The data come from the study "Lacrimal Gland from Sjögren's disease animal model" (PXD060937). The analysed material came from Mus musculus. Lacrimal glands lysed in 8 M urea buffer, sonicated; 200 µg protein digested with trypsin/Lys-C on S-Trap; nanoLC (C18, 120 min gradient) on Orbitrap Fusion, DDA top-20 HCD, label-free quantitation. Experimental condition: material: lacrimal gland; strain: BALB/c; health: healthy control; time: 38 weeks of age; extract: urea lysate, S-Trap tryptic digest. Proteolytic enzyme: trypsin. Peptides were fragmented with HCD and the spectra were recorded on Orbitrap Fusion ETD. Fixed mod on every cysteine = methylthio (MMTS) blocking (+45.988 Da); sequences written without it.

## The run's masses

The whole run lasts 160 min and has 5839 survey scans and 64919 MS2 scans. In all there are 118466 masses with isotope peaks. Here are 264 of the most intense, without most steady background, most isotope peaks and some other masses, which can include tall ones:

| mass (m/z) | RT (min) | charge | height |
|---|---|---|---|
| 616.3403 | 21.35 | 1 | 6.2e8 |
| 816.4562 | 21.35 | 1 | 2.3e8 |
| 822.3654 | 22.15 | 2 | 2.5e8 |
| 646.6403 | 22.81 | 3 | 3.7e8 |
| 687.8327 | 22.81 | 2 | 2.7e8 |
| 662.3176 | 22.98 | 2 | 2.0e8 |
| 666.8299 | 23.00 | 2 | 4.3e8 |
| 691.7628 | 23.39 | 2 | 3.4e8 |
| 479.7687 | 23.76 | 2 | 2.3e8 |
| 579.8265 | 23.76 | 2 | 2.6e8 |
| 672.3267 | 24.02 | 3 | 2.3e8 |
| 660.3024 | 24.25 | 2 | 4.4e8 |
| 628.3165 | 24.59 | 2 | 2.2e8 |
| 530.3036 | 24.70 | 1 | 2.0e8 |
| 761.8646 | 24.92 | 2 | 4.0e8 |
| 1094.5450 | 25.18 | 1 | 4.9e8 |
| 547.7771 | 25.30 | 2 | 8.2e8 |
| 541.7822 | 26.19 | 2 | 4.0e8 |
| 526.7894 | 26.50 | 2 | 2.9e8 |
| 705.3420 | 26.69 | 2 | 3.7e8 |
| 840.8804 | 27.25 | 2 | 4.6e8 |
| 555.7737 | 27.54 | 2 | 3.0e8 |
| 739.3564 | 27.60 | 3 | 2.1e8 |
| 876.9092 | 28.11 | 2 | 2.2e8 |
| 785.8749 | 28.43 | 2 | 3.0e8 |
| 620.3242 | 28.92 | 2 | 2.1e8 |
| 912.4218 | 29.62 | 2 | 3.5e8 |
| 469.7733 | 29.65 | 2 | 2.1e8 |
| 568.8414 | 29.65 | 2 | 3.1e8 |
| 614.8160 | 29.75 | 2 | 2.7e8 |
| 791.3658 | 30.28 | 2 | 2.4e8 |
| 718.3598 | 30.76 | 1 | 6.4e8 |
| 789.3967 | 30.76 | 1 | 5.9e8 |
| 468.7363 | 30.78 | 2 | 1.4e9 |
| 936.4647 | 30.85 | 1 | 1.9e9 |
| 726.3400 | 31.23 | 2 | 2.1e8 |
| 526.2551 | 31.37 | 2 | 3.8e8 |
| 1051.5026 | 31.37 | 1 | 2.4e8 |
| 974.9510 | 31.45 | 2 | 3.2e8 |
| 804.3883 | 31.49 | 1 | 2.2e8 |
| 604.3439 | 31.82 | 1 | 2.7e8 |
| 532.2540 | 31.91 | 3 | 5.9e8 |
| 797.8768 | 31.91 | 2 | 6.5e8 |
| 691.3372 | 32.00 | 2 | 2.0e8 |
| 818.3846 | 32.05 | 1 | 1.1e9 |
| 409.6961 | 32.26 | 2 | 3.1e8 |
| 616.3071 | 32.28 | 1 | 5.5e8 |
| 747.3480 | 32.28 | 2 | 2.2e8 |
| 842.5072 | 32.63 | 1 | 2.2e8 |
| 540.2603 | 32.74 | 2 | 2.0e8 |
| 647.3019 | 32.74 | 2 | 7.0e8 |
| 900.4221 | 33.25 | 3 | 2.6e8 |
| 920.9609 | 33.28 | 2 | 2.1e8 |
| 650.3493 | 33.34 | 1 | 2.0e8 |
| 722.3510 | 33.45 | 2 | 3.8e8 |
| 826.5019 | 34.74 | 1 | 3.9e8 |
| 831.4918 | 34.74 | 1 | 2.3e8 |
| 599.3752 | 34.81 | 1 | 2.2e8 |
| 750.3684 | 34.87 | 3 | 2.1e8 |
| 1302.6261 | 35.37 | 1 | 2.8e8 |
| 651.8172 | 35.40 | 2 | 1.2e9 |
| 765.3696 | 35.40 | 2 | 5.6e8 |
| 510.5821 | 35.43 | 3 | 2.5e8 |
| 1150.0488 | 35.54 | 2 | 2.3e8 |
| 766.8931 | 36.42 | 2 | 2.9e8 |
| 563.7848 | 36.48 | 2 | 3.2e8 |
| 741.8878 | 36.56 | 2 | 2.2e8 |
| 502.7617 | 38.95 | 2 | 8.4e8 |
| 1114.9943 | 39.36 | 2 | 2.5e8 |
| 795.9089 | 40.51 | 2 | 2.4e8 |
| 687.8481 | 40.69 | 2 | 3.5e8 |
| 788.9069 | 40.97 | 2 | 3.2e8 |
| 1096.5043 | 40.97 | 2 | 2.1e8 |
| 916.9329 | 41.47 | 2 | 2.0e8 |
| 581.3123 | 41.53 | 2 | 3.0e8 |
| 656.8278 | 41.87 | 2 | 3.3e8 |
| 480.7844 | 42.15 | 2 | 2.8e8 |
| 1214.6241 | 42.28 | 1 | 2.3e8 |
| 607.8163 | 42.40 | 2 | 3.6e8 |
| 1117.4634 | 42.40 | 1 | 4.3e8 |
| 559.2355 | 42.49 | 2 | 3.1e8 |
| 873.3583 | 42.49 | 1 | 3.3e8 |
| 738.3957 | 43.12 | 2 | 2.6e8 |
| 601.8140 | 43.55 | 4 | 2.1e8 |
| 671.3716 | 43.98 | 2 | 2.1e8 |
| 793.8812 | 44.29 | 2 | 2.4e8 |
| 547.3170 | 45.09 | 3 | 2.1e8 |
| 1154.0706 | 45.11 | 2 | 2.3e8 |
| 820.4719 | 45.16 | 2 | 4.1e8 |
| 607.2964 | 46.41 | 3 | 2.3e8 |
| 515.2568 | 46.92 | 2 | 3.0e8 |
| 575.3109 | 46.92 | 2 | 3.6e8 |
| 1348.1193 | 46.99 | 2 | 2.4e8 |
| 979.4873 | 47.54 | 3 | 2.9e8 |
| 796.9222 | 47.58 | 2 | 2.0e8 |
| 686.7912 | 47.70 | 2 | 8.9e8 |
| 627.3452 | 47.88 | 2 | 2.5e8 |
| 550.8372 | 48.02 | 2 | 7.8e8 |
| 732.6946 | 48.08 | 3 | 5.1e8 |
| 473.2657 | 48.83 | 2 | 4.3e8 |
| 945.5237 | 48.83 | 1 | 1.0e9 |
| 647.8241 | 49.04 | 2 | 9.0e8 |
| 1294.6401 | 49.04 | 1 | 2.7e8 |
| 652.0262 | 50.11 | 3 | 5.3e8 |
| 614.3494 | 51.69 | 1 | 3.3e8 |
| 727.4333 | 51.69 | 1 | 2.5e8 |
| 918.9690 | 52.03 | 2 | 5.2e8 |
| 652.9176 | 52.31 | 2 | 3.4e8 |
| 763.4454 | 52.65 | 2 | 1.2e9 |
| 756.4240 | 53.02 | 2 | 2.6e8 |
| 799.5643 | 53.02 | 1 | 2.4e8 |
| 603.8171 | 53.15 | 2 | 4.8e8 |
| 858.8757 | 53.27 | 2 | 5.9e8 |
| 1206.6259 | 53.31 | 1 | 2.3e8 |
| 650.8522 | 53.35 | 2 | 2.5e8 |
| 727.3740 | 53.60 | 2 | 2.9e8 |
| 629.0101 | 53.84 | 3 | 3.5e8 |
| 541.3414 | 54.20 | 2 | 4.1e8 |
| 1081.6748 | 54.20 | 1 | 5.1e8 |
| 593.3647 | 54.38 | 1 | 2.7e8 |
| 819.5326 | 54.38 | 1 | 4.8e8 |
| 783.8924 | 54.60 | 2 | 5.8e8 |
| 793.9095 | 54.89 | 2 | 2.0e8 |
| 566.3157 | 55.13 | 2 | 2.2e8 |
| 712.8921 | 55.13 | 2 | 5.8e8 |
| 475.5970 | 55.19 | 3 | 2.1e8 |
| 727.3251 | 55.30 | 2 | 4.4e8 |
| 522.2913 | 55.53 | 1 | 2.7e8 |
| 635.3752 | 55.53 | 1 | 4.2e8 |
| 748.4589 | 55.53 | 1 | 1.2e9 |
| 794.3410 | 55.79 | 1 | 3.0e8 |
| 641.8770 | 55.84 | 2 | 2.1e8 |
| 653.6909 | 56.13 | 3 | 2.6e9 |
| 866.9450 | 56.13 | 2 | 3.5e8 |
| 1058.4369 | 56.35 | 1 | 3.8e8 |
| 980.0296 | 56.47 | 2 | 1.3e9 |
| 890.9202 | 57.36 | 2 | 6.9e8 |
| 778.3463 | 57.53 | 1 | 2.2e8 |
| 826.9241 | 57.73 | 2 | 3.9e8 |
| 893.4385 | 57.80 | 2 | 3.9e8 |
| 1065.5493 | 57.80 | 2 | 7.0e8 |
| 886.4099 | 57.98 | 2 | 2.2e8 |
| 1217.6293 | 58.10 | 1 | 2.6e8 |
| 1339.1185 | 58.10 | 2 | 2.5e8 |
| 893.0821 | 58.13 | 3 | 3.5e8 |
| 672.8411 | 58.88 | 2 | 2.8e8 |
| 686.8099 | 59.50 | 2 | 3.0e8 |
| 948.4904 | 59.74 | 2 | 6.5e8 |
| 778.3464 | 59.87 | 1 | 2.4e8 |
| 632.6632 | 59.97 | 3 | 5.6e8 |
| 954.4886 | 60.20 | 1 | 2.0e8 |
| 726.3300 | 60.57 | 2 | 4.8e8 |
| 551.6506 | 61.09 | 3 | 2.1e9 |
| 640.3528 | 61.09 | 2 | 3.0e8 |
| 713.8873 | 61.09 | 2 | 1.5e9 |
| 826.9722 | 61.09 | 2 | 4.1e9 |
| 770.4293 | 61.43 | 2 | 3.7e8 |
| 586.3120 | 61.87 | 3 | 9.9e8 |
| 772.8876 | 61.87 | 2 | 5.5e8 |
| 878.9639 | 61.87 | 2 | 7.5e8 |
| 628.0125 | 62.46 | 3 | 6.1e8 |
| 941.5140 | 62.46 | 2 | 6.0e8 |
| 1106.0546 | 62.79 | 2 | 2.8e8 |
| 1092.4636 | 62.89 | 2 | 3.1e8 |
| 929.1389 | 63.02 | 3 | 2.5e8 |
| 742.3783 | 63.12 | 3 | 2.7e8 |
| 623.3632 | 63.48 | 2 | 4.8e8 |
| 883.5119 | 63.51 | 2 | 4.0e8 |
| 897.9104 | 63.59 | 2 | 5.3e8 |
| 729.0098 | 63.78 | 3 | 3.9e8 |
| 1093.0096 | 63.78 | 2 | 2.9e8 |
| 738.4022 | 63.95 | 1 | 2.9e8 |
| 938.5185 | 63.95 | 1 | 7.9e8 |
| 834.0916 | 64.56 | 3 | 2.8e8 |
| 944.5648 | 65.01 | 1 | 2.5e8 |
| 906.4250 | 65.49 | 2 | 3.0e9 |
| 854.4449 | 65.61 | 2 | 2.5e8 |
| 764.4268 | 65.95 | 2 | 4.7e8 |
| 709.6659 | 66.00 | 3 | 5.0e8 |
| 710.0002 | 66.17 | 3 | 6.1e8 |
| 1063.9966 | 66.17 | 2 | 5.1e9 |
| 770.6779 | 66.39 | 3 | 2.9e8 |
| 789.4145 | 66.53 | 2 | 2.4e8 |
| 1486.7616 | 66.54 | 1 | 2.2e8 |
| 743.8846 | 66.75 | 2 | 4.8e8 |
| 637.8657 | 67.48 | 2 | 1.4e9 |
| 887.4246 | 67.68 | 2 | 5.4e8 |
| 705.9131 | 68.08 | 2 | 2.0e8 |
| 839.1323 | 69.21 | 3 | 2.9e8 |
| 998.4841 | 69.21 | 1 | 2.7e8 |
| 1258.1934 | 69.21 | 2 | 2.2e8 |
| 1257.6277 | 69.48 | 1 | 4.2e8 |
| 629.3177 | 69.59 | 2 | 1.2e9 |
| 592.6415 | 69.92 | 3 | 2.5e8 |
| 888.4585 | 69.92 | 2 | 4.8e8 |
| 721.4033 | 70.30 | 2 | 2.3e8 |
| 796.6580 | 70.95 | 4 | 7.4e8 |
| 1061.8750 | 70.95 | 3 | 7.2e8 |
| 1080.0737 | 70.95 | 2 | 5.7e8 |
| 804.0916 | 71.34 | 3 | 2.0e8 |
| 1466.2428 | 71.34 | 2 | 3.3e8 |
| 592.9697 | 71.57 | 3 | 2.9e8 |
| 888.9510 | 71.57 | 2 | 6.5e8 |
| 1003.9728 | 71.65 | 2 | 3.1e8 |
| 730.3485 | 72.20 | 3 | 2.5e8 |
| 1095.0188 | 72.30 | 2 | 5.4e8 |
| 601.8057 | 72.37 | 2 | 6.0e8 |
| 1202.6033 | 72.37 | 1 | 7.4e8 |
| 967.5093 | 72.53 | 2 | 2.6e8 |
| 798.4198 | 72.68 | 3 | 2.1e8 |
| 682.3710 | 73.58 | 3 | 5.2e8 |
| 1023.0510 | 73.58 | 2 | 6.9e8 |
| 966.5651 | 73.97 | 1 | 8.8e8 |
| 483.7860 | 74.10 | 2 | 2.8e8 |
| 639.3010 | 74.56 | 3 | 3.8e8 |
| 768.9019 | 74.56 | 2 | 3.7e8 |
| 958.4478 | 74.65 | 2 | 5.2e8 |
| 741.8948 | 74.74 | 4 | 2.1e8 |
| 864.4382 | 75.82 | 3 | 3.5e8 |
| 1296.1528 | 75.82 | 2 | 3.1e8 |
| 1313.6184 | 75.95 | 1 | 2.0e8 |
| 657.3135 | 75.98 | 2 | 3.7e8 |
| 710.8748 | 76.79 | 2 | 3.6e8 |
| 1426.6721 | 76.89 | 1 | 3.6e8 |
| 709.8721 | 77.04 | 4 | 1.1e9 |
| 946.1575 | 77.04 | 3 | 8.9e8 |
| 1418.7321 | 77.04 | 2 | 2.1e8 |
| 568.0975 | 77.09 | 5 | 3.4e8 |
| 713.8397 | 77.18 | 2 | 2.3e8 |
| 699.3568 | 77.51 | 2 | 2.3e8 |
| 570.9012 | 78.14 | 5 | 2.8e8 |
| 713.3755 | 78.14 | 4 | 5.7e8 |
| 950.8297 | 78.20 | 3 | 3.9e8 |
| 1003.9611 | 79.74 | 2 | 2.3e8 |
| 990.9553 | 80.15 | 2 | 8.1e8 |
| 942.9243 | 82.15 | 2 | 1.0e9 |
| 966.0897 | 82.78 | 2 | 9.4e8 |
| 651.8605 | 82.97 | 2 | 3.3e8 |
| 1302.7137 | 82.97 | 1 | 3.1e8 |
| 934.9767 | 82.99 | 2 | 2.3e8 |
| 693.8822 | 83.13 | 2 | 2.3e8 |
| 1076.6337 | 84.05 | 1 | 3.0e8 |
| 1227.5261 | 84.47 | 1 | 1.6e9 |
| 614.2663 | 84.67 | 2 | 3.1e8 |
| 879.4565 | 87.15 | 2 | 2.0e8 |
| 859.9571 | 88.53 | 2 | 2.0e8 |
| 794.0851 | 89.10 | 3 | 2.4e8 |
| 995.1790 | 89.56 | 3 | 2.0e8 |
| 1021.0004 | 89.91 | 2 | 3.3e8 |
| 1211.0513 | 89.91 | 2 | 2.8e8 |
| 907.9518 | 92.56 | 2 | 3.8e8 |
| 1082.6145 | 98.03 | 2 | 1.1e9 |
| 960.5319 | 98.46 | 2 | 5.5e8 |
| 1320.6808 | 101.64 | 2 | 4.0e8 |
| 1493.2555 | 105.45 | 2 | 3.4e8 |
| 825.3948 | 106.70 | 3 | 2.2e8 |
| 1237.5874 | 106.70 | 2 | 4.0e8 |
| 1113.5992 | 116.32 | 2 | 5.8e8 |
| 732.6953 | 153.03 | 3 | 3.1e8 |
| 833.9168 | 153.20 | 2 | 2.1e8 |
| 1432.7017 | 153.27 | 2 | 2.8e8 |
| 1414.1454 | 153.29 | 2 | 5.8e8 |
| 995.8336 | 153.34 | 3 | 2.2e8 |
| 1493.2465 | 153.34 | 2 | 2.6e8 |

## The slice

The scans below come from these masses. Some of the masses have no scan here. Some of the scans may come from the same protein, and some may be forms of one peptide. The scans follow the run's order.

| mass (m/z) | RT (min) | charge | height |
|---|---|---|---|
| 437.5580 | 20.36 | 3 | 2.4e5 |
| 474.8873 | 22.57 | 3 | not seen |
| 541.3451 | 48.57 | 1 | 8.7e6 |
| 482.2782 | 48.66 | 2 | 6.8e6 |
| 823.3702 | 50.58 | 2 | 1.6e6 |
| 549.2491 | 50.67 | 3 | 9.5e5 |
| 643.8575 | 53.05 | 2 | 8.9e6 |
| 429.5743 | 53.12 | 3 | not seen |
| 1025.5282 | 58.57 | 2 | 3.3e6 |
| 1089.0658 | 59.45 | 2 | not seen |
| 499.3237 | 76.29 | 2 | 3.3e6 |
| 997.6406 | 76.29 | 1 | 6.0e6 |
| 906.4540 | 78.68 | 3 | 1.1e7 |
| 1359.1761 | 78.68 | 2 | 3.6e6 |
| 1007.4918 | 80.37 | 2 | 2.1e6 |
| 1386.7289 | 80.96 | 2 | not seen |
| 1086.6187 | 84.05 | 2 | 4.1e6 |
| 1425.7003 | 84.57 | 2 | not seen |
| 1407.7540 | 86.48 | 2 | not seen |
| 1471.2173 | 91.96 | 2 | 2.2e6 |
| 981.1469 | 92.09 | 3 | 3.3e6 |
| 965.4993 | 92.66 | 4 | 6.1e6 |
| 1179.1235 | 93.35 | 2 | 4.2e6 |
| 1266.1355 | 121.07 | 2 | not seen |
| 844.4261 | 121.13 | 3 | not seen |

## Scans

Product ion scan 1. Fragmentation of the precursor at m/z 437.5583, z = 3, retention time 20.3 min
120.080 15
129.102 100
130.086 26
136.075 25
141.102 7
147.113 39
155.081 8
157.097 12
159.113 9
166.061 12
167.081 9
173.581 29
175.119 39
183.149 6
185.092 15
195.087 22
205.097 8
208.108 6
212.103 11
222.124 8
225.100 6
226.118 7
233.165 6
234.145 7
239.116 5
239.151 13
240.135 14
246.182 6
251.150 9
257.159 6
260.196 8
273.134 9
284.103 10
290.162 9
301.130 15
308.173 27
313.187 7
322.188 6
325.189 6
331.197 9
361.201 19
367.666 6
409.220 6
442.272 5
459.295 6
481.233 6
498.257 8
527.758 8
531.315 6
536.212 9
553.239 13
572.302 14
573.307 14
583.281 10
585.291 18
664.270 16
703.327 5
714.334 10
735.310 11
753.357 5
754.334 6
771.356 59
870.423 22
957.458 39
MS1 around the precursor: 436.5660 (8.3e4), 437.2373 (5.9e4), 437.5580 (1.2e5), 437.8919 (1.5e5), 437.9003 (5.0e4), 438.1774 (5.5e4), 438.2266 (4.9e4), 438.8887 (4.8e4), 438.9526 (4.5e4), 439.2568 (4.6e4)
Proposed sequence: KQPSVGESHWR (confidence 0.99)
Source protein: Neuroblastoma amplified sequence (Nbas, E9Q411)
Peak annotations: 120.080 -> b2-H2O²⁺, 175.119 -> y1, 239.151 -> b2-H2O, 240.135 -> b2-NH3, 257.159 -> b2, 361.201 -> y2, 481.233 -> y3-NH3, 498.257 -> y3, 527.758 -> y9²⁺, 585.291 -> y4, 714.334 -> y5, 754.334 -> y6-NH3, 771.356 -> y6, 870.423 -> y7, 957.458 -> y8

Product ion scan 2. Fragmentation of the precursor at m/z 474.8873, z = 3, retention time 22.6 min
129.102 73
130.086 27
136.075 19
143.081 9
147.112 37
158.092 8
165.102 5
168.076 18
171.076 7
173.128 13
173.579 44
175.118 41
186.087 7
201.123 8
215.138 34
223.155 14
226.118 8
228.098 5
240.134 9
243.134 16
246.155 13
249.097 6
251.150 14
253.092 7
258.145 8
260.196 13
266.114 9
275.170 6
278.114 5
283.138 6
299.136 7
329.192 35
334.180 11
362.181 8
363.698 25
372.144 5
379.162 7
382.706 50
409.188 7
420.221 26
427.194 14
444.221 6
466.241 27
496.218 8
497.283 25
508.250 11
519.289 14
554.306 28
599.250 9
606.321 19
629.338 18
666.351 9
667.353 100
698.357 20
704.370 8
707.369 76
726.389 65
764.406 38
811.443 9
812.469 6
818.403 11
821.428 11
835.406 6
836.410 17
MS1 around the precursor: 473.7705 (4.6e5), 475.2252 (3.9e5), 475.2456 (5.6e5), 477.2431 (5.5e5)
Proposed sequence: KQCVDHYNEIK (confidence 0.90)
Source protein: NADH dehydrogenase [ubiquinone] 1 alpha subcomplex subunit 10, mitochondrial (Ndufa10, Q99LC3)
Peak annotations: 129.102 -> y1-H2O, 130.086 -> y1-NH3, 136.075 -> Imm-Y, 147.112 -> y1, 240.134 -> b2-NH3, 260.196 -> y2, 379.162 -> b6²⁺, 666.351 -> y5

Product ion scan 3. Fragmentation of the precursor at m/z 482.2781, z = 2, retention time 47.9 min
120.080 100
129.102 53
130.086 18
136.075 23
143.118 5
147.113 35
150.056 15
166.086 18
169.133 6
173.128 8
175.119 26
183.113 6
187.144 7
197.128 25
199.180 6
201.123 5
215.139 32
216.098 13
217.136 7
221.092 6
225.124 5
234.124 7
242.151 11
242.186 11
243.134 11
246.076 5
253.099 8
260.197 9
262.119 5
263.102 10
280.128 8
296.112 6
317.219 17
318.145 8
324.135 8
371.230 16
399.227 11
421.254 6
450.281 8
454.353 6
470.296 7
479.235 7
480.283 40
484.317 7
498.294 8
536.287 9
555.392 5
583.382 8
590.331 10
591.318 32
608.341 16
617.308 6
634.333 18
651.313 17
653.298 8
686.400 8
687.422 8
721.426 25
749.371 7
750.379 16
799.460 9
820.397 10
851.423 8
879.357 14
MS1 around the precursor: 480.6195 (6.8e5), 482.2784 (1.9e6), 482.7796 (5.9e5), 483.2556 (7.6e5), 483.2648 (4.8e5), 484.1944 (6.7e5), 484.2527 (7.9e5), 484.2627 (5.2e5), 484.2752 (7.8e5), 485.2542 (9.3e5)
Proposed sequence: ELLQYGLK (confidence 0.98)
Source protein: Neuroblastoma amplified sequence (Nbas, E9Q411)
Peak annotations: 129.102 -> y1-H2O, 130.086 -> y1-NH3, 136.075 -> Imm-Y, 147.113 -> y1, 215.139 -> a2, 225.124 -> b2-H2O, 242.186 -> y2-H2O, 243.134 -> b2, 260.197 -> y2, 317.219 -> y3, 480.283 -> y4, 591.318 -> y5-NH3, 608.341 -> y5, 721.426 -> y6

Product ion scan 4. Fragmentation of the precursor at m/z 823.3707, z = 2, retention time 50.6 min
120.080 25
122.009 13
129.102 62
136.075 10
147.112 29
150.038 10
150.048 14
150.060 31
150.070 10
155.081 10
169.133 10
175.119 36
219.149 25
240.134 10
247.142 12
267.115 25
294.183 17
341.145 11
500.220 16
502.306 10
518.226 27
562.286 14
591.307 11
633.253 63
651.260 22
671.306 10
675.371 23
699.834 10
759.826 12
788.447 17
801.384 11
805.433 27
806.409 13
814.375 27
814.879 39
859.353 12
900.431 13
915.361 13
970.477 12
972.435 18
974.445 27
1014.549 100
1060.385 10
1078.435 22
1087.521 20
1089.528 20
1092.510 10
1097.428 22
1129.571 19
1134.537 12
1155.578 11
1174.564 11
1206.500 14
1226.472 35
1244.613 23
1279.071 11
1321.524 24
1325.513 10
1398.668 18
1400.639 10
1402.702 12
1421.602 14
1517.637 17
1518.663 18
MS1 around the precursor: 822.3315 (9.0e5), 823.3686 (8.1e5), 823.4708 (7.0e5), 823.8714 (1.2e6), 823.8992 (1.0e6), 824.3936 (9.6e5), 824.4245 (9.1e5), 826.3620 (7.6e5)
Proposed sequence: KPVDQYEDCYLAR (confidence 0.90)
Source protein: Serotransferrin (Tf, Q921I1)
Peak annotations: 136.075 -> Imm-Y, 175.119 -> y1, 671.306 -> y5, 814.375 -> p-H2O²⁺, 814.879 -> p-H2O²⁺ 13C, 915.361 -> y7, 1078.435 -> y8, 1206.500 -> y9, 1321.524 -> y10, 1517.637 -> y12

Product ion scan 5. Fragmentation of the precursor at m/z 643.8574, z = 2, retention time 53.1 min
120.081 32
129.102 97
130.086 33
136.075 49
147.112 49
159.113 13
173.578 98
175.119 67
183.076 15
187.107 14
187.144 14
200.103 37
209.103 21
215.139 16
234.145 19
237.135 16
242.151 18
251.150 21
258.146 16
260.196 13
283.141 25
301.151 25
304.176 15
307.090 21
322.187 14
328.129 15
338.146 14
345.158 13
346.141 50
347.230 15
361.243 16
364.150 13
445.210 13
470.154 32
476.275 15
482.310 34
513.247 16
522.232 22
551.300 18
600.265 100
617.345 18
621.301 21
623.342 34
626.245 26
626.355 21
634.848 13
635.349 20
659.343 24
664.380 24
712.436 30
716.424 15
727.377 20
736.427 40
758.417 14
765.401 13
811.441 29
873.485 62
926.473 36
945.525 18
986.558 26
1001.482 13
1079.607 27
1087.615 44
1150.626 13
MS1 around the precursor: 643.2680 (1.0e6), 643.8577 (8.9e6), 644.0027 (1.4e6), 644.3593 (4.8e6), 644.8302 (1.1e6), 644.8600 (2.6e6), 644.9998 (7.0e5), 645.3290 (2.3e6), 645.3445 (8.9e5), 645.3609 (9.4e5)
Proposed sequence: AQTLHLFDTLK (confidence 0.99)
Source protein: Neuroblastoma amplified sequence (Nbas, E9Q411)
Peak annotations: 120.081 -> Imm-F, 129.102 -> y1-H2O, 130.086 -> y1-NH3, 147.112 -> y1, 183.076 -> b2-NH3, 200.103 -> b2, 260.196 -> y2, 283.141 -> b3-H2O, 301.151 -> b3, 346.141 -> int(FDT-H2O), 361.243 -> y3, 364.150 -> int(FDT), 476.275 -> y4, 513.247 -> int(HLFD), 551.300 -> b5, 623.342 -> y5, 634.848 -> p-H2O²⁺, 635.349 -> p-NH3²⁺, 664.380 -> b6, 736.427 -> y6, 811.441 -> b7, 873.485 -> y7, 926.473 -> b8, 986.558 -> y8, 1087.615 -> y9

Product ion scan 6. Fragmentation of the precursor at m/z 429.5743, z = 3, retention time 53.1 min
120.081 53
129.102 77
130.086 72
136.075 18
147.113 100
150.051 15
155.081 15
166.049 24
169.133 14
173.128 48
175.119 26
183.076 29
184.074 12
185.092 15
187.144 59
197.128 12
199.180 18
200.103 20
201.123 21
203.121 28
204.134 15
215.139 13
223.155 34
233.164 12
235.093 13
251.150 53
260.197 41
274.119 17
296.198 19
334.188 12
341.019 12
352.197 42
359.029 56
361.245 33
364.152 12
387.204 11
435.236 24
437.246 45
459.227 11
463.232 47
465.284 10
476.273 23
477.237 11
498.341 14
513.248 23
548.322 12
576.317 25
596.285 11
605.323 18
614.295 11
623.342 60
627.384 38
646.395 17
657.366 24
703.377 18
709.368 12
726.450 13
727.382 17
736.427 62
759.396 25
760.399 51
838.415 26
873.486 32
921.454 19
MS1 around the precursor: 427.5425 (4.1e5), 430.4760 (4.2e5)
Same neutral mass as scan 5, at another charge and at about the same time. Shared peaks include that scan's b2, y1, y2, y3, y4, y5, y6 and y7.
Proposed sequence: AQTLHLFDTLK (confidence 0.99)
Source protein: Neuroblastoma amplified sequence (Nbas, E9Q411)
Peak annotations: 120.081 -> Imm-F, 129.102 -> y1-H2O, 130.086 -> y1-NH3, 147.113 -> y1, 183.076 -> b2-NH3, 200.103 -> b2, 260.197 -> y2, 334.188 -> int(TLH-H2O), 352.197 -> int(TLH), 361.245 -> y3, 364.152 -> int(FDT), 437.246 -> y7²⁺, 465.284 -> int(TLHL), 476.273 -> y4, 477.237 -> int(LFDT), 513.248 -> int(HLFD), 623.342 -> y5, 736.427 -> y6, 873.486 -> y7

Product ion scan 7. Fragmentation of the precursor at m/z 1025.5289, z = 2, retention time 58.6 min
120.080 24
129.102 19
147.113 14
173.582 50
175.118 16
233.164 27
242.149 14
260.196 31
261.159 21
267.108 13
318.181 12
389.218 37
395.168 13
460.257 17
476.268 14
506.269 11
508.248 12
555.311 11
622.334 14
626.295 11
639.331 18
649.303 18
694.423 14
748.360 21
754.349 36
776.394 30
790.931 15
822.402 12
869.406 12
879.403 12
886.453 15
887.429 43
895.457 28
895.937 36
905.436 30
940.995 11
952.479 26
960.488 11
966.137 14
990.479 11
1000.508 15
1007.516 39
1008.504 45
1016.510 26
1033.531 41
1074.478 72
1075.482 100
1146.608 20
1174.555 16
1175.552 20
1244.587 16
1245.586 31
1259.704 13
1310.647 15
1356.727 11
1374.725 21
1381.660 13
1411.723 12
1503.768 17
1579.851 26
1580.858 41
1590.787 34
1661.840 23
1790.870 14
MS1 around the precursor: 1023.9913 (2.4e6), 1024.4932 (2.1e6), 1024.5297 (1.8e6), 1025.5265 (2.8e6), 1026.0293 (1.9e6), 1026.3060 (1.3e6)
Proposed sequence: FLQASEDLLKEHYTDLK (confidence 0.99)
Source protein: a variant or close relative of Nucleoside diphosphate kinase B (Nme2, Q01768)
Peak annotations: 120.080 -> Imm-F, 129.102 -> y1-H2O, 147.113 -> y1, 233.164 -> a2, 242.149 -> int(LQ), 260.196 -> y2, 261.159 -> b2, 267.108 -> int(EH), 389.218 -> b3, 460.257 -> b4, 476.268 -> y4, 639.331 -> y5, 776.394 -> y6, 886.453 -> y15-H2O²⁺, 895.457 -> y15²⁺, 895.937 -> b15²⁺, 905.436 -> y7, 952.479 -> b16²⁺, 1000.508 -> b9-NH3, 1016.510 -> p-H2O²⁺, 1033.531 -> y8, 1146.608 -> y9, 1259.704 -> y10, 1356.727 -> y11-H2O, 1374.725 -> y11, 1411.723 -> b12, 1503.768 -> y12, 1590.787 -> y13, 1661.840 -> y14, 1790.870 -> b15

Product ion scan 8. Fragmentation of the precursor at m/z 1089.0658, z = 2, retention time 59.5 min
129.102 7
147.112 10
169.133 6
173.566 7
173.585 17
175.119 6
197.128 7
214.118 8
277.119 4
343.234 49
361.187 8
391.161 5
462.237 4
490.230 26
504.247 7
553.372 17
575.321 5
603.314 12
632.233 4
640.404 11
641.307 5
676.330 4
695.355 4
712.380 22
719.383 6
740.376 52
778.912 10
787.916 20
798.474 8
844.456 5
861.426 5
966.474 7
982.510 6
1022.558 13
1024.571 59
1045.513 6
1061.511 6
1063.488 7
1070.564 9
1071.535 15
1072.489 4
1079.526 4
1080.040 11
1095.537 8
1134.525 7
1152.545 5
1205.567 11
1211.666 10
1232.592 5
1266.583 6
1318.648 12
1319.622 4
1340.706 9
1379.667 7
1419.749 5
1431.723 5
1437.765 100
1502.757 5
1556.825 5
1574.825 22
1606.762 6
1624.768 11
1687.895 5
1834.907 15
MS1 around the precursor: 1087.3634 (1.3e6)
Proposed sequence: VNFEIHPEGENISASPLPVK (confidence 0.99)
Source protein: Neuroblastoma amplified sequence (Nbas, E9Q411)
Peak annotations: 129.102 -> y1-H2O, 147.112 -> y1, 169.133 -> int(PV-CO), 197.128 -> int(PV), 214.118 -> b2, 277.119 -> int(FE), 343.234 -> y3, 361.187 -> b3, 391.161 -> int(NFE), 462.237 -> a4, 490.230 -> b4, 504.247 -> int(NFEI), 553.372 -> y5, 575.321 -> a5, 603.314 -> b5, 640.404 -> y6, 712.380 -> a6, 719.383 -> y14²⁺, 740.376 -> b6, 778.912 -> y15-H2O²⁺, 787.916 -> y15²⁺, 798.474 -> y8, 844.456 -> y16²⁺, 966.474 -> b8, 982.510 -> y18²⁺, 1134.525 -> b10-H2O, 1152.545 -> b10, 1211.666 -> y12, 1266.583 -> b11, 1340.706 -> y13, 1379.667 -> b12, 1419.749 -> y14-H2O, 1437.765 -> y14, 1556.825 -> y15-H2O, 1574.825 -> y15, 1606.762 -> b15-H2O, 1624.768 -> b15, 1687.895 -> y16, 1834.907 -> b17

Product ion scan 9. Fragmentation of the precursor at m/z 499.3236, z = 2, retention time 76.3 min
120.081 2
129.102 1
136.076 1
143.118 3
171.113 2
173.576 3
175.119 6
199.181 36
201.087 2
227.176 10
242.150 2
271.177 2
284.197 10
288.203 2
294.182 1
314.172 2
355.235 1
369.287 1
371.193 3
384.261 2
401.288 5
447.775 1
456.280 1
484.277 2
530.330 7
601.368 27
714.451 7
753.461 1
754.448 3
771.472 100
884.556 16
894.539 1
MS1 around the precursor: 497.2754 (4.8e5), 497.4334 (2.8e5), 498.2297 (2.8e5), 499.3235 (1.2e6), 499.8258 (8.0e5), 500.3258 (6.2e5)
Proposed sequence: LLGLAELLR (confidence 0.99)
Source protein: Neuroblastoma amplified sequence (Nbas, E9Q411)
Peak annotations: 143.118 -> int(LG-CO), 171.113 -> int(LG), 175.119 -> y1, 199.181 -> a2, 201.087 -> int(AE), 227.176 -> b2, 242.150 -> int(GLA), 271.177 -> y2-NH3, 284.197 -> b3, 288.203 -> y2, 314.172 -> int(LAE), 355.235 -> int(LGLA), 371.193 -> int(GLAE), 384.261 -> y3-NH3, 401.288 -> y3, 530.330 -> y4, 601.368 -> y5, 714.451 -> y6, 753.461 -> y7-H2O, 754.448 -> y7-NH3, 771.472 -> y7, 884.556 -> y8

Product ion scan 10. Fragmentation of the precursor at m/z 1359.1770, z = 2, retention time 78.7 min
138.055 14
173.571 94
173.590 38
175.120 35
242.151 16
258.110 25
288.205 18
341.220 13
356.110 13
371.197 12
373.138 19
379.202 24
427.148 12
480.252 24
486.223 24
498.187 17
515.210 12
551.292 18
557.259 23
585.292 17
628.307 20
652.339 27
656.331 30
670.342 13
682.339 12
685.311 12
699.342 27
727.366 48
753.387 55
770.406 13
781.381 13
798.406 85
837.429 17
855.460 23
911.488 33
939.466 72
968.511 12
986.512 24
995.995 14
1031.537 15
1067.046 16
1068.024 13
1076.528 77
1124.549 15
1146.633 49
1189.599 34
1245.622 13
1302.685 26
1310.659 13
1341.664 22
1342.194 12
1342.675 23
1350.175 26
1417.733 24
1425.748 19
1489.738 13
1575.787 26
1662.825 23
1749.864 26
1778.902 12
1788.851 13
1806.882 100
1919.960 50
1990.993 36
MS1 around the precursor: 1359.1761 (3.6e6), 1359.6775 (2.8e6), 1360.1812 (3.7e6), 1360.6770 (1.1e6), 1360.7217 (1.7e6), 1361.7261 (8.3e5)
Proposed sequence: VLQEDAAALGSSSADLLHWTTATTMK (confidence 0.99)
Source protein: Neuroblastoma amplified sequence (Nbas, E9Q411)
Peak annotations: 242.151 -> int(LQ), 258.110 -> int(QE), 341.220 -> b3, 371.197 -> int(LQE), 373.138 -> int(QED), 379.202 -> y3, 480.252 -> y4, 486.223 -> int(LQED), 551.292 -> y5, 585.292 -> b5, 652.339 -> y6, 656.331 -> b6, 727.366 -> b7, 753.387 -> y7, 770.406 -> a8, 781.381 -> b8-NH3, 798.406 -> b8, 911.488 -> b9, 939.466 -> y8, 968.511 -> b10, 995.995 -> y19²⁺, 1031.537 -> y20²⁺, 1067.046 -> y21²⁺, 1076.528 -> y9, 1124.549 -> y22²⁺, 1189.599 -> y10, 1302.685 -> y11, 1350.175 -> p-H2O²⁺, 1417.733 -> y12, 1575.787 -> y14, 1662.825 -> y15, 1749.864 -> y16, 1778.902 -> b18, 1788.851 -> y17-H2O, 1806.882 -> y17, 1919.960 -> y18, 1990.993 -> y19

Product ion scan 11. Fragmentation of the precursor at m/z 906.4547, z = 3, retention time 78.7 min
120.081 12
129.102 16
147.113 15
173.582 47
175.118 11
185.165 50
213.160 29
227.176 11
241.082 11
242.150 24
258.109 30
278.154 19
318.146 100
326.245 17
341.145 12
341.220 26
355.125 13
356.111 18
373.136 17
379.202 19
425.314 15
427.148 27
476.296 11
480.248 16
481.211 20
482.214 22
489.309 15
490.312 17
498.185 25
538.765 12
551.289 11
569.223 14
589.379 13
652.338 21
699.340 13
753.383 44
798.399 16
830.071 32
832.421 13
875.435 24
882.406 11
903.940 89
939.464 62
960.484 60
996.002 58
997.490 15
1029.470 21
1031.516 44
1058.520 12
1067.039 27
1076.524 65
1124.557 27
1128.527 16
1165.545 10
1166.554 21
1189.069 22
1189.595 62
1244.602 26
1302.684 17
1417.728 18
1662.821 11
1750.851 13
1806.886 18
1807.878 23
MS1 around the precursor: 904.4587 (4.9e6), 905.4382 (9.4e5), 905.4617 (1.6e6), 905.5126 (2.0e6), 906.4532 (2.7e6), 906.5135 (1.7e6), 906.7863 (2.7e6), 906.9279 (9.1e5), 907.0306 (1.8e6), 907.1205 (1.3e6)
Same neutral mass as scan 10, at another charge and at about the same time. Recurring here: scan 10's y11, y12, y15, y17, y19²⁺, y20²⁺, y21²⁺ and y22²⁺.
Proposed sequence: VLQEDAAALGSSSADLLHWTTATTMK (confidence 0.99)
Source protein: Neuroblastoma amplified sequence (Nbas, E9Q411)
Peak annotations: 129.102 -> y1-H2O, 147.113 -> y1, 185.165 -> a2, 213.160 -> b2, 227.176 -> int(LL), 242.150 -> int(LQ), 258.109 -> int(QE), 278.154 -> y2, 341.220 -> b3, 355.125 -> int(QED-H2O), 373.136 -> int(QED), 379.202 -> y3, 480.248 -> y4, 538.765 -> y9²⁺, 551.289 -> y5, 652.338 -> y6, 753.383 -> y7, 798.399 -> b8, 875.435 -> y16²⁺, 903.940 -> y17²⁺, 939.464 -> y8, 960.484 -> y18²⁺, 996.002 -> y19²⁺, 1031.516 -> y20²⁺, 1058.520 -> y9-H2O, 1067.039 -> y21²⁺, 1076.524 -> y9, 1124.557 -> y22²⁺, 1189.069 -> y23²⁺, 1189.595 -> y10, 1244.602 -> y24-NH3²⁺, 1302.684 -> y11, 1417.728 -> y12, 1662.821 -> y15, 1806.886 -> y17, 1807.878 -> y17 13C

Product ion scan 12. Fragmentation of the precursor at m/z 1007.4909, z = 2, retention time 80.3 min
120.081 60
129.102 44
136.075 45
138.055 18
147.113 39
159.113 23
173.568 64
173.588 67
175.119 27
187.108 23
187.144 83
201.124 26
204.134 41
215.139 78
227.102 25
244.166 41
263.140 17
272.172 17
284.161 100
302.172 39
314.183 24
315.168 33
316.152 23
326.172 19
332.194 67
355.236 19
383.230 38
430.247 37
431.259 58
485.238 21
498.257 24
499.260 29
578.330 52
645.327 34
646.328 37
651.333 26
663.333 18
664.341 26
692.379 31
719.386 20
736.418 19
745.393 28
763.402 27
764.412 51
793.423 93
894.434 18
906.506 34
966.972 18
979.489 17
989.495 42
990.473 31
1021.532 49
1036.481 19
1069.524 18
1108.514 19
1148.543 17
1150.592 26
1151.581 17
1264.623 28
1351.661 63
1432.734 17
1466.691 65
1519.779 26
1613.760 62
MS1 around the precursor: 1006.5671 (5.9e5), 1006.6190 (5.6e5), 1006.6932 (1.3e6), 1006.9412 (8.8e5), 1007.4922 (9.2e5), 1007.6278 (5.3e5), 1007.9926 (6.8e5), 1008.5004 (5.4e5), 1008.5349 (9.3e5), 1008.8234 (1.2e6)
Proposed sequence: TLSVFDSNEDITNFVQGK (confidence 0.99)
Source protein: TBC1 domain family member 8B (Tbc1d8b, A3KGB4)
Peak annotations: 120.081 -> Imm-F, 129.102 -> y1-H2O, 147.113 -> y1, 187.108 -> y2-NH3, 187.144 -> a2, 201.124 -> int(LS), 204.134 -> y2, 215.139 -> b2, 284.161 -> b3-H2O, 302.172 -> b3, 314.183 -> y3-H2O, 315.168 -> y3-NH3, 332.194 -> y3, 383.230 -> b4-H2O, 431.259 -> y4, 578.330 -> y5, 645.327 -> b6-H2O, 663.333 -> b6, 692.379 -> y6, 793.423 -> y7, 906.506 -> y8, 1021.532 -> y9, 1150.592 -> y10, 1264.623 -> y11, 1351.661 -> y12, 1466.691 -> y13, 1613.760 -> y14

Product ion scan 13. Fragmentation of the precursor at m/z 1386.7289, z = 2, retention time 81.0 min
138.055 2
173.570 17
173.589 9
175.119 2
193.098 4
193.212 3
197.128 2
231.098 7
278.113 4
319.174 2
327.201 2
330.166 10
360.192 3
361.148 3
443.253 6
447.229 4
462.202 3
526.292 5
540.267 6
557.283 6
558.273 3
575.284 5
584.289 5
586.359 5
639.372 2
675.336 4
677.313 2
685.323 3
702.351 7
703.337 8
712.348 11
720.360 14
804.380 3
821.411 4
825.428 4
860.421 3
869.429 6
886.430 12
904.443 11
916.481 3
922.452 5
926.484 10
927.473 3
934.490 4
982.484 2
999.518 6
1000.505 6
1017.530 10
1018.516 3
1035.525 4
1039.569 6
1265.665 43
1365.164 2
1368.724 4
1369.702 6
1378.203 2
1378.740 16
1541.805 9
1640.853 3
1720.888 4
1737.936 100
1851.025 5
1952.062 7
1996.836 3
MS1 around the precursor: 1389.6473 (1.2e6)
Proposed sequence: TEVLNYTTIPVYLPEITIGAHQGSR (confidence 0.99)
Source protein: NADH dehydrogenase [ubiquinone] 1 alpha subcomplex subunit 10, mitochondrial (Ndufa10, Q99LC3)
Peak annotations: 175.119 -> y1, 197.128 -> int(PV), 231.098 -> b2, 278.113 -> int(NY), 319.174 -> y3, 327.201 -> int(VLN), 330.166 -> b3, 360.192 -> int(PVY), 443.253 -> b4, 447.229 -> y4, 540.267 -> b5-NH3, 557.283 -> b5, 584.289 -> y5, 702.351 -> b6-H2O, 703.337 -> b6-NH3, 712.348 -> y7, 720.360 -> b6, 804.380 -> b7-NH3, 821.411 -> b7, 825.428 -> y8, 904.443 -> b8-H2O, 922.452 -> b8, 926.484 -> y9, 1017.530 -> b9-H2O, 1018.516 -> b9-NH3, 1035.525 -> b9, 1039.569 -> y10, 1265.665 -> y12, 1378.203 -> p-NH3²⁺, 1378.740 -> y13, 1541.805 -> y14, 1640.853 -> y15, 1720.888 -> y16-NH3, 1737.936 -> y16, 1851.025 -> y17, 1952.062 -> y18

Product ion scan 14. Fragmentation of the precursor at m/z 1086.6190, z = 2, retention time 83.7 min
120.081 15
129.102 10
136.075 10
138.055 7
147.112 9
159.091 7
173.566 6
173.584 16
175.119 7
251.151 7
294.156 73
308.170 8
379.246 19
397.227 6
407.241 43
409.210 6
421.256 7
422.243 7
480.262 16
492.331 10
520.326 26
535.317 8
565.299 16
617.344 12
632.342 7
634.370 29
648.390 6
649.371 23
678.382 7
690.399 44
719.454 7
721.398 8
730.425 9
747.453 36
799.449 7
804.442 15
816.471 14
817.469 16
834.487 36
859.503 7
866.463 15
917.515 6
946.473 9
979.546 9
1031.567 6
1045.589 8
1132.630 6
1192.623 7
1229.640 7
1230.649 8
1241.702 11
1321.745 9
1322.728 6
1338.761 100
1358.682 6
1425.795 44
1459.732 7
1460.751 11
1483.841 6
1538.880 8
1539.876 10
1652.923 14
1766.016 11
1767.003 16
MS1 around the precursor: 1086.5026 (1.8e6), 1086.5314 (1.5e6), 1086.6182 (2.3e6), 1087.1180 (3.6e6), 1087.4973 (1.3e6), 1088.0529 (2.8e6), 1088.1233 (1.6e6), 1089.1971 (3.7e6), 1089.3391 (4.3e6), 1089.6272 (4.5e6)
Proposed sequence: VGHILNLSPPLNLNPLWFK (confidence 0.99)
Source protein: Hydroxysteroid dehydrogenase-like protein 2 (Hsdl2, Q2TPA8)
Peak annotations: 120.081 -> Imm-F, 129.102 -> a2, 147.112 -> y1, 159.091 -> Imm-W, 251.151 -> int(HI), 294.156 -> b3, 308.170 -> int(GHI), 379.246 -> a4, 397.227 -> int(PLW), 407.241 -> b4, 421.256 -> int(GHIL), 422.243 -> int(PPLN), 480.262 -> y3, 492.331 -> a5, 520.326 -> b5, 617.344 -> b6-NH3, 634.370 -> b6, 649.371 -> int(PPLNLN), 690.399 -> y5, 719.454 -> a7, 730.425 -> b7-NH3, 747.453 -> b7, 804.442 -> y6, 816.471 -> b8-H2O, 834.487 -> b8, 1031.567 -> y8, 1241.702 -> y10, 1321.745 -> y11-NH3, 1338.761 -> y11, 1425.795 -> y12, 1538.880 -> y13, 1539.876 -> y13 13C, 1652.923 -> y14, 1766.016 -> y15

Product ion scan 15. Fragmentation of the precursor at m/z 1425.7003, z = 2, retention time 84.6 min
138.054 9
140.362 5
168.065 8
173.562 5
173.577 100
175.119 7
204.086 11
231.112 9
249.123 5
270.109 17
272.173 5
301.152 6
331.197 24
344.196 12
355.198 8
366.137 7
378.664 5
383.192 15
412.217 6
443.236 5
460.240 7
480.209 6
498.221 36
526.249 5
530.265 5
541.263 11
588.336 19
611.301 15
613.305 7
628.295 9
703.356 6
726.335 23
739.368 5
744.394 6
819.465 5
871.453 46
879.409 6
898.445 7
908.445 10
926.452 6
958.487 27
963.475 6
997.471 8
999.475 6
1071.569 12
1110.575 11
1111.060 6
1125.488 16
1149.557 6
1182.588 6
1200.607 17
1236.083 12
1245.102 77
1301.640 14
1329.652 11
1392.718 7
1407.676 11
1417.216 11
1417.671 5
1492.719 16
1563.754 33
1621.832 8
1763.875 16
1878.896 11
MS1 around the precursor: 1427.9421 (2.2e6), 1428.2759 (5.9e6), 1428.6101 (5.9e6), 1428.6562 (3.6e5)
Proposed sequence: FTLPGDIDIDSIAYEELSPADKEPSK (confidence 0.99)
Source protein: Neuroblastoma amplified sequence (Nbas, E9Q411)
Peak annotations: 231.112 -> b2-H2O, 249.123 -> b2, 270.109 -> int(PGD), 331.197 -> y3, 344.196 -> b3-H2O, 355.198 -> int(KEP), 383.192 -> int(LPGD), 412.217 -> int(PADK), 460.240 -> y4, 498.221 -> int(PGDID), 541.263 -> int(PADKE), 588.336 -> y5, 611.301 -> int(PGDIDI), 703.356 -> y6, 744.394 -> b7, 871.453 -> y8, 958.487 -> y9, 1071.569 -> y10, 1200.607 -> y11, 1245.102 -> y23²⁺, 1301.640 -> y24²⁺, 1329.652 -> y12, 1492.719 -> y13, 1563.754 -> y14, 1763.875 -> y16, 1878.896 -> y17

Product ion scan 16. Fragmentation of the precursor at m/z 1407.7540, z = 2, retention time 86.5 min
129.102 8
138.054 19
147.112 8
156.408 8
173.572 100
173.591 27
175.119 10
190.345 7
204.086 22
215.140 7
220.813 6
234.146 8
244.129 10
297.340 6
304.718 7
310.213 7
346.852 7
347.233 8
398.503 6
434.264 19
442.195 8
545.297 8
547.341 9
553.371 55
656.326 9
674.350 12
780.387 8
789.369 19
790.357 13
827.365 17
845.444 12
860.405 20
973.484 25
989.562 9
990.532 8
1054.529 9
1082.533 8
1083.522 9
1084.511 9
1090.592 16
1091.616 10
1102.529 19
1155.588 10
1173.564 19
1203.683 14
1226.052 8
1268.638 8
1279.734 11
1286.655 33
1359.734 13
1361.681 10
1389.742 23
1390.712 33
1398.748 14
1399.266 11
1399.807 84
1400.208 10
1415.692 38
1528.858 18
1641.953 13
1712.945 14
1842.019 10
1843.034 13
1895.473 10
Proposed sequence: LTDKSEDALEALEPVLTSQNILSISK (confidence 0.99)
Source protein: Neuroblastoma amplified sequence (Nbas, E9Q411)
Peak annotations: 129.102 -> y1-H2O, 147.112 -> y1, 215.140 -> b2, 234.146 -> y2, 244.129 -> int(DK), 310.213 -> int(PVL), 347.233 -> y3, 434.264 -> y4, 545.297 -> b5, 547.341 -> y5, 656.326 -> b6-H2O, 789.369 -> b7, 860.405 -> b8, 973.484 -> b9, 989.562 -> y9, 1084.511 -> b10-H2O, 1090.592 -> y10, 1102.529 -> b10, 1173.564 -> b11, 1203.683 -> y11, 1268.638 -> b12-H2O, 1286.655 -> b12, 1398.748 -> p-H2O²⁺, 1399.266 -> p-NH3²⁺, 1399.807 -> y13, 1415.692 -> b13, 1528.858 -> y14, 1641.953 -> y15, 1712.945 -> y16, 1842.019 -> y17, 1843.034 -> y17 13C

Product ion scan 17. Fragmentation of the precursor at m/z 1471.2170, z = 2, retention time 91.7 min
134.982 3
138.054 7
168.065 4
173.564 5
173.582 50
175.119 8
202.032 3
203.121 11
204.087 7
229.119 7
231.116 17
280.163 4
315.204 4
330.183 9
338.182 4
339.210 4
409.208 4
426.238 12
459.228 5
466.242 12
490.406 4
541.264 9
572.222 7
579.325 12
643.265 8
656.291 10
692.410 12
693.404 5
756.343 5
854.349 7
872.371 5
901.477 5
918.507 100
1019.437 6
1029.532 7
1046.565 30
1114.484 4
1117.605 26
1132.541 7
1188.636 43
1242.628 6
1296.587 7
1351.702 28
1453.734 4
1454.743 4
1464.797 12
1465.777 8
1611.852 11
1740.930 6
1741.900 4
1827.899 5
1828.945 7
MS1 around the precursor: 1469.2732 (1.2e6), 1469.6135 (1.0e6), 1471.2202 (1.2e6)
Proposed sequence: MVVEPSLQDDSEFLYAAQPELLQYR (confidence 0.99)
Source protein: Neuroblastoma amplified sequence (Nbas, E9Q411)
Peak annotations: 175.119 -> y1, 203.121 -> a2, 229.119 -> int(VE), 231.116 -> b2, 330.183 -> b3, 338.182 -> y2, 426.238 -> int(PSLQ), 459.228 -> b4, 466.242 -> y3, 541.264 -> int(PSLQD), 579.325 -> y4, 656.291 -> int(PSLQDD), 692.410 -> y5, 901.477 -> y7-NH3, 918.507 -> y7, 1029.532 -> y8-NH3, 1046.565 -> y8, 1117.605 -> y9, 1188.636 -> y10, 1351.702 -> y11, 1464.797 -> y12, 1611.852 -> y13

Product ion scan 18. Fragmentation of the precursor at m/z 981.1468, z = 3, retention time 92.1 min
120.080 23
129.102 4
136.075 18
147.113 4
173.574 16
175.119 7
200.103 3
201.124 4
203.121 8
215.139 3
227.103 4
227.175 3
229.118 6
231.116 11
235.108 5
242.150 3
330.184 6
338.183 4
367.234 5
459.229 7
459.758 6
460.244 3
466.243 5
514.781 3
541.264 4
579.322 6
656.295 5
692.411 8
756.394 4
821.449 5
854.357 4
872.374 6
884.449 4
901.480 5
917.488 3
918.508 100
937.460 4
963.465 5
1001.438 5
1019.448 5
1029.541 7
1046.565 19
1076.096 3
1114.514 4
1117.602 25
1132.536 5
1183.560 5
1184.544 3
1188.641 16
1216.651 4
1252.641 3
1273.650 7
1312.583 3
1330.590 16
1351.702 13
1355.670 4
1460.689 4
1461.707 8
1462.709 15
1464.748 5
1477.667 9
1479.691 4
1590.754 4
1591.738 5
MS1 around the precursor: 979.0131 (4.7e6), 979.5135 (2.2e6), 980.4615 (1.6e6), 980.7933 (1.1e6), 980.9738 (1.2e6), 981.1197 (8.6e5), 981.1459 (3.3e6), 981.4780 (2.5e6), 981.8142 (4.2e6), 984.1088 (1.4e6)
The same neutral mass as scan 17, at another charge and at about the same time. The peaks in common include scan 17's y3, y4, y5, y7, y8, y9, y10 and y11.
Proposed sequence: MVVEPSLQDDSEFLYAAQPELLQYR (confidence 0.99)
Source protein: Neuroblastoma amplified sequence (Nbas, E9Q411)
Peak annotations: 120.080 -> Imm-F, 136.075 -> Imm-Y, 175.119 -> y1, 200.103 -> int(AQ), 201.124 -> int(SL), 203.121 -> a2, 227.103 -> int(EP), 227.175 -> int(LL), 229.118 -> int(VE), 231.116 -> b2, 235.108 -> int(YA), 242.150 -> int(LQ), 330.184 -> b3, 338.183 -> y2, 459.229 -> b4, 459.758 -> y7²⁺, 466.243 -> y3, 514.781 -> y8-H2O²⁺, 541.264 -> int(PSLQD), 579.322 -> y4, 692.411 -> y5, 756.394 -> b7, 821.449 -> y6, 884.449 -> b8, 901.480 -> y7-NH3, 918.508 -> y7, 963.465 -> y16-NH3²⁺, 1029.541 -> y8-NH3, 1046.565 -> y8, 1114.514 -> b10, 1117.602 -> y9, 1188.641 -> y10, 1312.583 -> b12-H2O, 1330.590 -> b12, 1351.702 -> y11, 1477.667 -> b13, 1590.754 -> b14

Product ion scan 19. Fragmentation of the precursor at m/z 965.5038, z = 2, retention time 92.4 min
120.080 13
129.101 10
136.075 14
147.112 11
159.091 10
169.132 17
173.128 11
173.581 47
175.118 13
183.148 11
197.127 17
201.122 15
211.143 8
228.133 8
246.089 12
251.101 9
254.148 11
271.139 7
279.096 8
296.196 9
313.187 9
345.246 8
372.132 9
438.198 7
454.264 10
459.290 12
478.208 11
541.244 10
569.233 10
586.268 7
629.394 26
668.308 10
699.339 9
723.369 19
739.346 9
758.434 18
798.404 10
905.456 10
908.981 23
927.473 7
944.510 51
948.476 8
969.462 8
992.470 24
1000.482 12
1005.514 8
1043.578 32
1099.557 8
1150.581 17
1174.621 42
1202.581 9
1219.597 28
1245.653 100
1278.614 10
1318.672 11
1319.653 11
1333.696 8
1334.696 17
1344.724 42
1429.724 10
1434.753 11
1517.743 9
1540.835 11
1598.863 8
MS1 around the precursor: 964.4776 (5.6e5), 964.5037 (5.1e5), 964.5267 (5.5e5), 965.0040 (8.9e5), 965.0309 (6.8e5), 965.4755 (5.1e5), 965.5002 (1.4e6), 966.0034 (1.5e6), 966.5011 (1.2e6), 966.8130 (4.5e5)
Proposed sequence: MNSGPVVAMVWEGLNVVK (confidence 0.90)
Source protein: Nucleoside diphosphate kinase B (Nme2, Q01768)
Peak annotations: 129.101 -> y1-H2O, 147.112 -> y1, 159.091 -> Imm-W, 169.132 -> int(PV-CO), 197.127 -> int(PV), 228.133 -> int(LN), 246.089 -> b2, 254.148 -> int(GPV), 296.196 -> int(PVV), 313.187 -> int(NVV), 345.246 -> y3, 372.132 -> b4-H2O, 459.290 -> y4, 569.233 -> b6-NH3, 629.394 -> y6, 668.308 -> b7-NH3, 758.434 -> y7, 944.510 -> y8, 1043.578 -> y9, 1174.621 -> y10, 1245.653 -> y11, 1344.724 -> y12, 1540.835 -> y14

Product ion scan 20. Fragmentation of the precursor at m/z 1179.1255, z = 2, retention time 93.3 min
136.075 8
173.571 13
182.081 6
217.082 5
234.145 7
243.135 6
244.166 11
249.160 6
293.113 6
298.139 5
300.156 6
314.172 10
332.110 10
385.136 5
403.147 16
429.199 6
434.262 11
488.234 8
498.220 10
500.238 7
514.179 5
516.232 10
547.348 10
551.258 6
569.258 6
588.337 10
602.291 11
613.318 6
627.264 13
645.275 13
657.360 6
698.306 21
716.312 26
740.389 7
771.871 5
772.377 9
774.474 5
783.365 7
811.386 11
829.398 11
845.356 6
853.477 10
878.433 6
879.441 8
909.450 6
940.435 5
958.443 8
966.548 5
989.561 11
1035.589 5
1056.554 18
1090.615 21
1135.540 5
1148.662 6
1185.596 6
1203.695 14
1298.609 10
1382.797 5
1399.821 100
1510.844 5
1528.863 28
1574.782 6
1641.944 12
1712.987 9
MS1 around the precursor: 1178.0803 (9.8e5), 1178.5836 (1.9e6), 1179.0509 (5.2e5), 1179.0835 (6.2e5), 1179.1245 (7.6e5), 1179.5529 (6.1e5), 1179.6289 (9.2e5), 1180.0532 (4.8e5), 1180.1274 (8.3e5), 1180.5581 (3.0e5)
Compared with scan 16, the neutral mass is about 457.26 Da lighter. Shared peaks include that scan's y4, y5, y9, y10, y11, y13, y14 and y15. Moved by the same mass: scan 16's b7 to 332.110 (b3 here), b8 to 403.147 (b4 here), b9 to 516.232 (b5 here), b10 to 645.275 (b6 here), b11 to 716.312 (b7 here).
Proposed sequence: SEDALEALEPVLTSQNILSISK (confidence 0.99)
Source protein: Neuroblastoma amplified sequence (Nbas, E9Q411)
Peak annotations: 217.082 -> b2, 234.145 -> y2, 243.135 -> int(LE), 300.156 -> int(DAL), 314.172 -> int(ALE), 332.110 -> b3, 385.136 -> b4-H2O, 403.147 -> b4, 429.199 -> int(EDAL), 434.262 -> y4, 488.234 -> a5, 498.220 -> b5-H2O, 516.232 -> b5, 547.348 -> y5, 627.264 -> b6-H2O, 645.275 -> b6, 698.306 -> b7-H2O, 716.312 -> b7, 774.474 -> y7, 811.386 -> b8-H2O, 829.398 -> b8, 940.435 -> b9-H2O, 958.443 -> b9, 989.561 -> y9, 1090.615 -> y10, 1203.695 -> y11, 1382.797 -> y13-NH3, 1399.821 -> y13, 1510.844 -> y14-H2O, 1528.863 -> y14, 1641.944 -> y15, 1712.987 -> y16

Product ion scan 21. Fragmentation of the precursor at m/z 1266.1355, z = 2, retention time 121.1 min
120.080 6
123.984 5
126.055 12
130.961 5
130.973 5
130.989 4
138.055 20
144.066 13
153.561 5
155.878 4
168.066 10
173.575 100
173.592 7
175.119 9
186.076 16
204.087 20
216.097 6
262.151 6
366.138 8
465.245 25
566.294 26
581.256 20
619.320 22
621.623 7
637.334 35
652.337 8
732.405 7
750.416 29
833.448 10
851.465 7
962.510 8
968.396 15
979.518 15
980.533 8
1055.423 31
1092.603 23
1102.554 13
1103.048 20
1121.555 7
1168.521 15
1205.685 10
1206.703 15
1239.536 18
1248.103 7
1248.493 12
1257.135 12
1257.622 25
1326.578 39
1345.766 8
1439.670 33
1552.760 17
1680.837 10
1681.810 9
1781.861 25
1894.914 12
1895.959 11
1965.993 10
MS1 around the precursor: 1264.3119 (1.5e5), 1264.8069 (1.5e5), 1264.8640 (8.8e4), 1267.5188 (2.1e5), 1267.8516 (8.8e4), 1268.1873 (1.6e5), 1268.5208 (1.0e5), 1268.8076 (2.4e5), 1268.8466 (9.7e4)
Proposed sequence: DIVHTAITQIISALSGGSADLCGSR (confidence 0.99)
Source protein: Neuroblastoma amplified sequence (Nbas, E9Q411)
Peak annotations: 175.119 -> y1, 216.097 -> int(GSA), 262.151 -> y2, 465.245 -> b4, 566.294 -> b5, 581.256 -> y5, 619.320 -> b6-H2O, 637.334 -> b6, 732.405 -> b7-H2O, 750.416 -> b7, 833.448 -> b8-H2O, 851.465 -> b8, 962.510 -> b9-NH3, 968.396 -> y10, 979.518 -> b9, 1055.423 -> y11, 1092.603 -> b10, 1102.554 -> y22²⁺, 1103.048 -> y22²⁺ 13C, 1168.521 -> y12, 1205.685 -> b11, 1239.536 -> y13, 1257.135 -> p-H2O²⁺, 1257.622 -> p-NH3²⁺, 1326.578 -> y14, 1345.766 -> b13-H2O, 1439.670 -> y15, 1552.760 -> y16, 1680.837 -> y17, 1781.861 -> y18, 1894.914 -> y19, 1965.993 -> y20

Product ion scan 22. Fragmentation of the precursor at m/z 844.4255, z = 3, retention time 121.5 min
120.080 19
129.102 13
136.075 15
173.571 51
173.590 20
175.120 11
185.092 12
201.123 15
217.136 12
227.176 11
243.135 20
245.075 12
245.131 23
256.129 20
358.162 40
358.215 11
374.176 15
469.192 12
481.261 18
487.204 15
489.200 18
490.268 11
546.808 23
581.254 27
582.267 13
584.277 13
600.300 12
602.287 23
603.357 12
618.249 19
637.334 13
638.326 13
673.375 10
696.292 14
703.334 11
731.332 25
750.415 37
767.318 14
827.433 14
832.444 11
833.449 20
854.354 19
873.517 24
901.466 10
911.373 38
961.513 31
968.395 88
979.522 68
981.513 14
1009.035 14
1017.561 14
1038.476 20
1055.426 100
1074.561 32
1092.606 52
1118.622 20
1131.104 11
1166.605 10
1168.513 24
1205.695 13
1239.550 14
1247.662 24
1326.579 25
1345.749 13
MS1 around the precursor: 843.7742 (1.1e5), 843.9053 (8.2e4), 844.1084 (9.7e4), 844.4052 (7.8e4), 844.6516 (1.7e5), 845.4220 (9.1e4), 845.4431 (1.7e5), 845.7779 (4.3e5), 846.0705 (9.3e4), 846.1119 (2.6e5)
Same neutral mass as scan 21, at another charge and at about the same time. Recurring here: that scan's b11, y1, y5, y10, y11, y12, y13 and y14.
Proposed sequence: DIVHTAITQIISALSGGSADLCGSR (confidence 0.99)
Source protein: Neuroblastoma amplified sequence (Nbas, E9Q411)
Peak annotations: 175.120 -> y1, 201.123 -> a2, 227.176 -> int(II), 481.261 -> b9-H2O²⁺, 490.268 -> b9²⁺, 546.808 -> b10²⁺, 581.254 -> y5, 603.357 -> b11²⁺, 637.334 -> b6, 673.375 -> b13-H2O²⁺, 696.292 -> y6, 750.415 -> b7, 767.318 -> y7, 833.449 -> b8-H2O, 854.354 -> y8, 911.373 -> y9, 961.513 -> b9-H2O, 968.395 -> y10, 979.522 -> b9, 1055.426 -> y11, 1092.606 -> b10, 1168.513 -> y12, 1205.695 -> b11, 1239.550 -> y13, 1326.579 -> y14, 1345.749 -> b13-H2O

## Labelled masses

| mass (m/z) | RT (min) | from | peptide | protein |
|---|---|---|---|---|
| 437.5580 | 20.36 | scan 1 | KQPSVGESHWR | Nbas |
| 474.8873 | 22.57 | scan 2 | KQCVDHYNEIK | Ndufa10 |
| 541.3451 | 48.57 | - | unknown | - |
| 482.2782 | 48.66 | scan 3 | ELLQYGLK | Nbas |
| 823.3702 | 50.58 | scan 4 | KPVDQYEDCYLAR | Tf |
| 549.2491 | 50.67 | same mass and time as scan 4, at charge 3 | KPVDQYEDCYLAR | Tf |
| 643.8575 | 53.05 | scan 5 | AQTLHLFDTLK | Nbas |
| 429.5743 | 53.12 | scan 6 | AQTLHLFDTLK | Nbas |
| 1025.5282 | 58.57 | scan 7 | FLQASEDLLKEHYTDLK | a variant or close relative of Nme2 |
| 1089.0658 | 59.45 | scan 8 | VNFEIHPEGENISASPLPVK | Nbas |
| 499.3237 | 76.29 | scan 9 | LLGLAELLR | Nbas |
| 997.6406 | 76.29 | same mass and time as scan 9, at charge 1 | LLGLAELLR | Nbas |
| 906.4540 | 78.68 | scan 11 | VLQEDAAALGSSSADLLHWTTATTMK | Nbas |
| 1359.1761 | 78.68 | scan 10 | VLQEDAAALGSSSADLLHWTTATTMK | Nbas |
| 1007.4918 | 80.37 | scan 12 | TLSVFDSNEDITNFVQGK | Tbc1d8b |
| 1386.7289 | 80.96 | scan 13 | TEVLNYTTIPVYLPEITIGAHQGSR | Ndufa10 |
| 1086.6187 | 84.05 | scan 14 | VGHILNLSPPLNLNPLWFK | Hsdl2 |
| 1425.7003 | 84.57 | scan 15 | FTLPGDIDIDSIAYEELSPADKEPSK | Nbas |
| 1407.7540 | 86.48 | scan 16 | LTDKSEDALEALEPVLTSQNILSISK | Nbas |
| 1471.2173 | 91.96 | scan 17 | MVVEPSLQDDSEFLYAAQPELLQYR | Nbas |
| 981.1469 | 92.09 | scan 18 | MVVEPSLQDDSEFLYAAQPELLQYR | Nbas |
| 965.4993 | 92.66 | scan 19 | MNSGPVVAMVWEGLNVVK | Nme2 |
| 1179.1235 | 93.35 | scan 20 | SEDALEALEPVLTSQNILSISK | Nbas |
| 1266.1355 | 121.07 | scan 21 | DIVHTAITQIISALSGGSADLCGSR | Nbas |
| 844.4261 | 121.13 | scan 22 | DIVHTAITQIISALSGGSADLCGSR | Nbas |

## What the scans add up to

- Scans 1, 3, 5, 6, 8, 9, 10, 11, 15, 16, 17, 18, 20, 21 and 22: 11 peptides of Neuroblastoma amplified sequence (Nbas, E9Q411). These scans cover residues 600-607, 626-651, 808-832, 1085-1095, 1261-1269, 1368-1413, 1708-1718, 1788-1813 and 2020-2044 of its 2356 residues.
- Scans 2 and 13: 2 peptides of NADH dehydrogenase [ubiquinone] 1 alpha subcomplex subunit 10, mitochondrial (Ndufa10, Q99LC3). These scans cover residues 181-191 and 302-326 of its 355 residues.
- Scans 7 and 19: 2 peptides of Nucleoside diphosphate kinase B (Nme2, Q01768) or of its close relatives.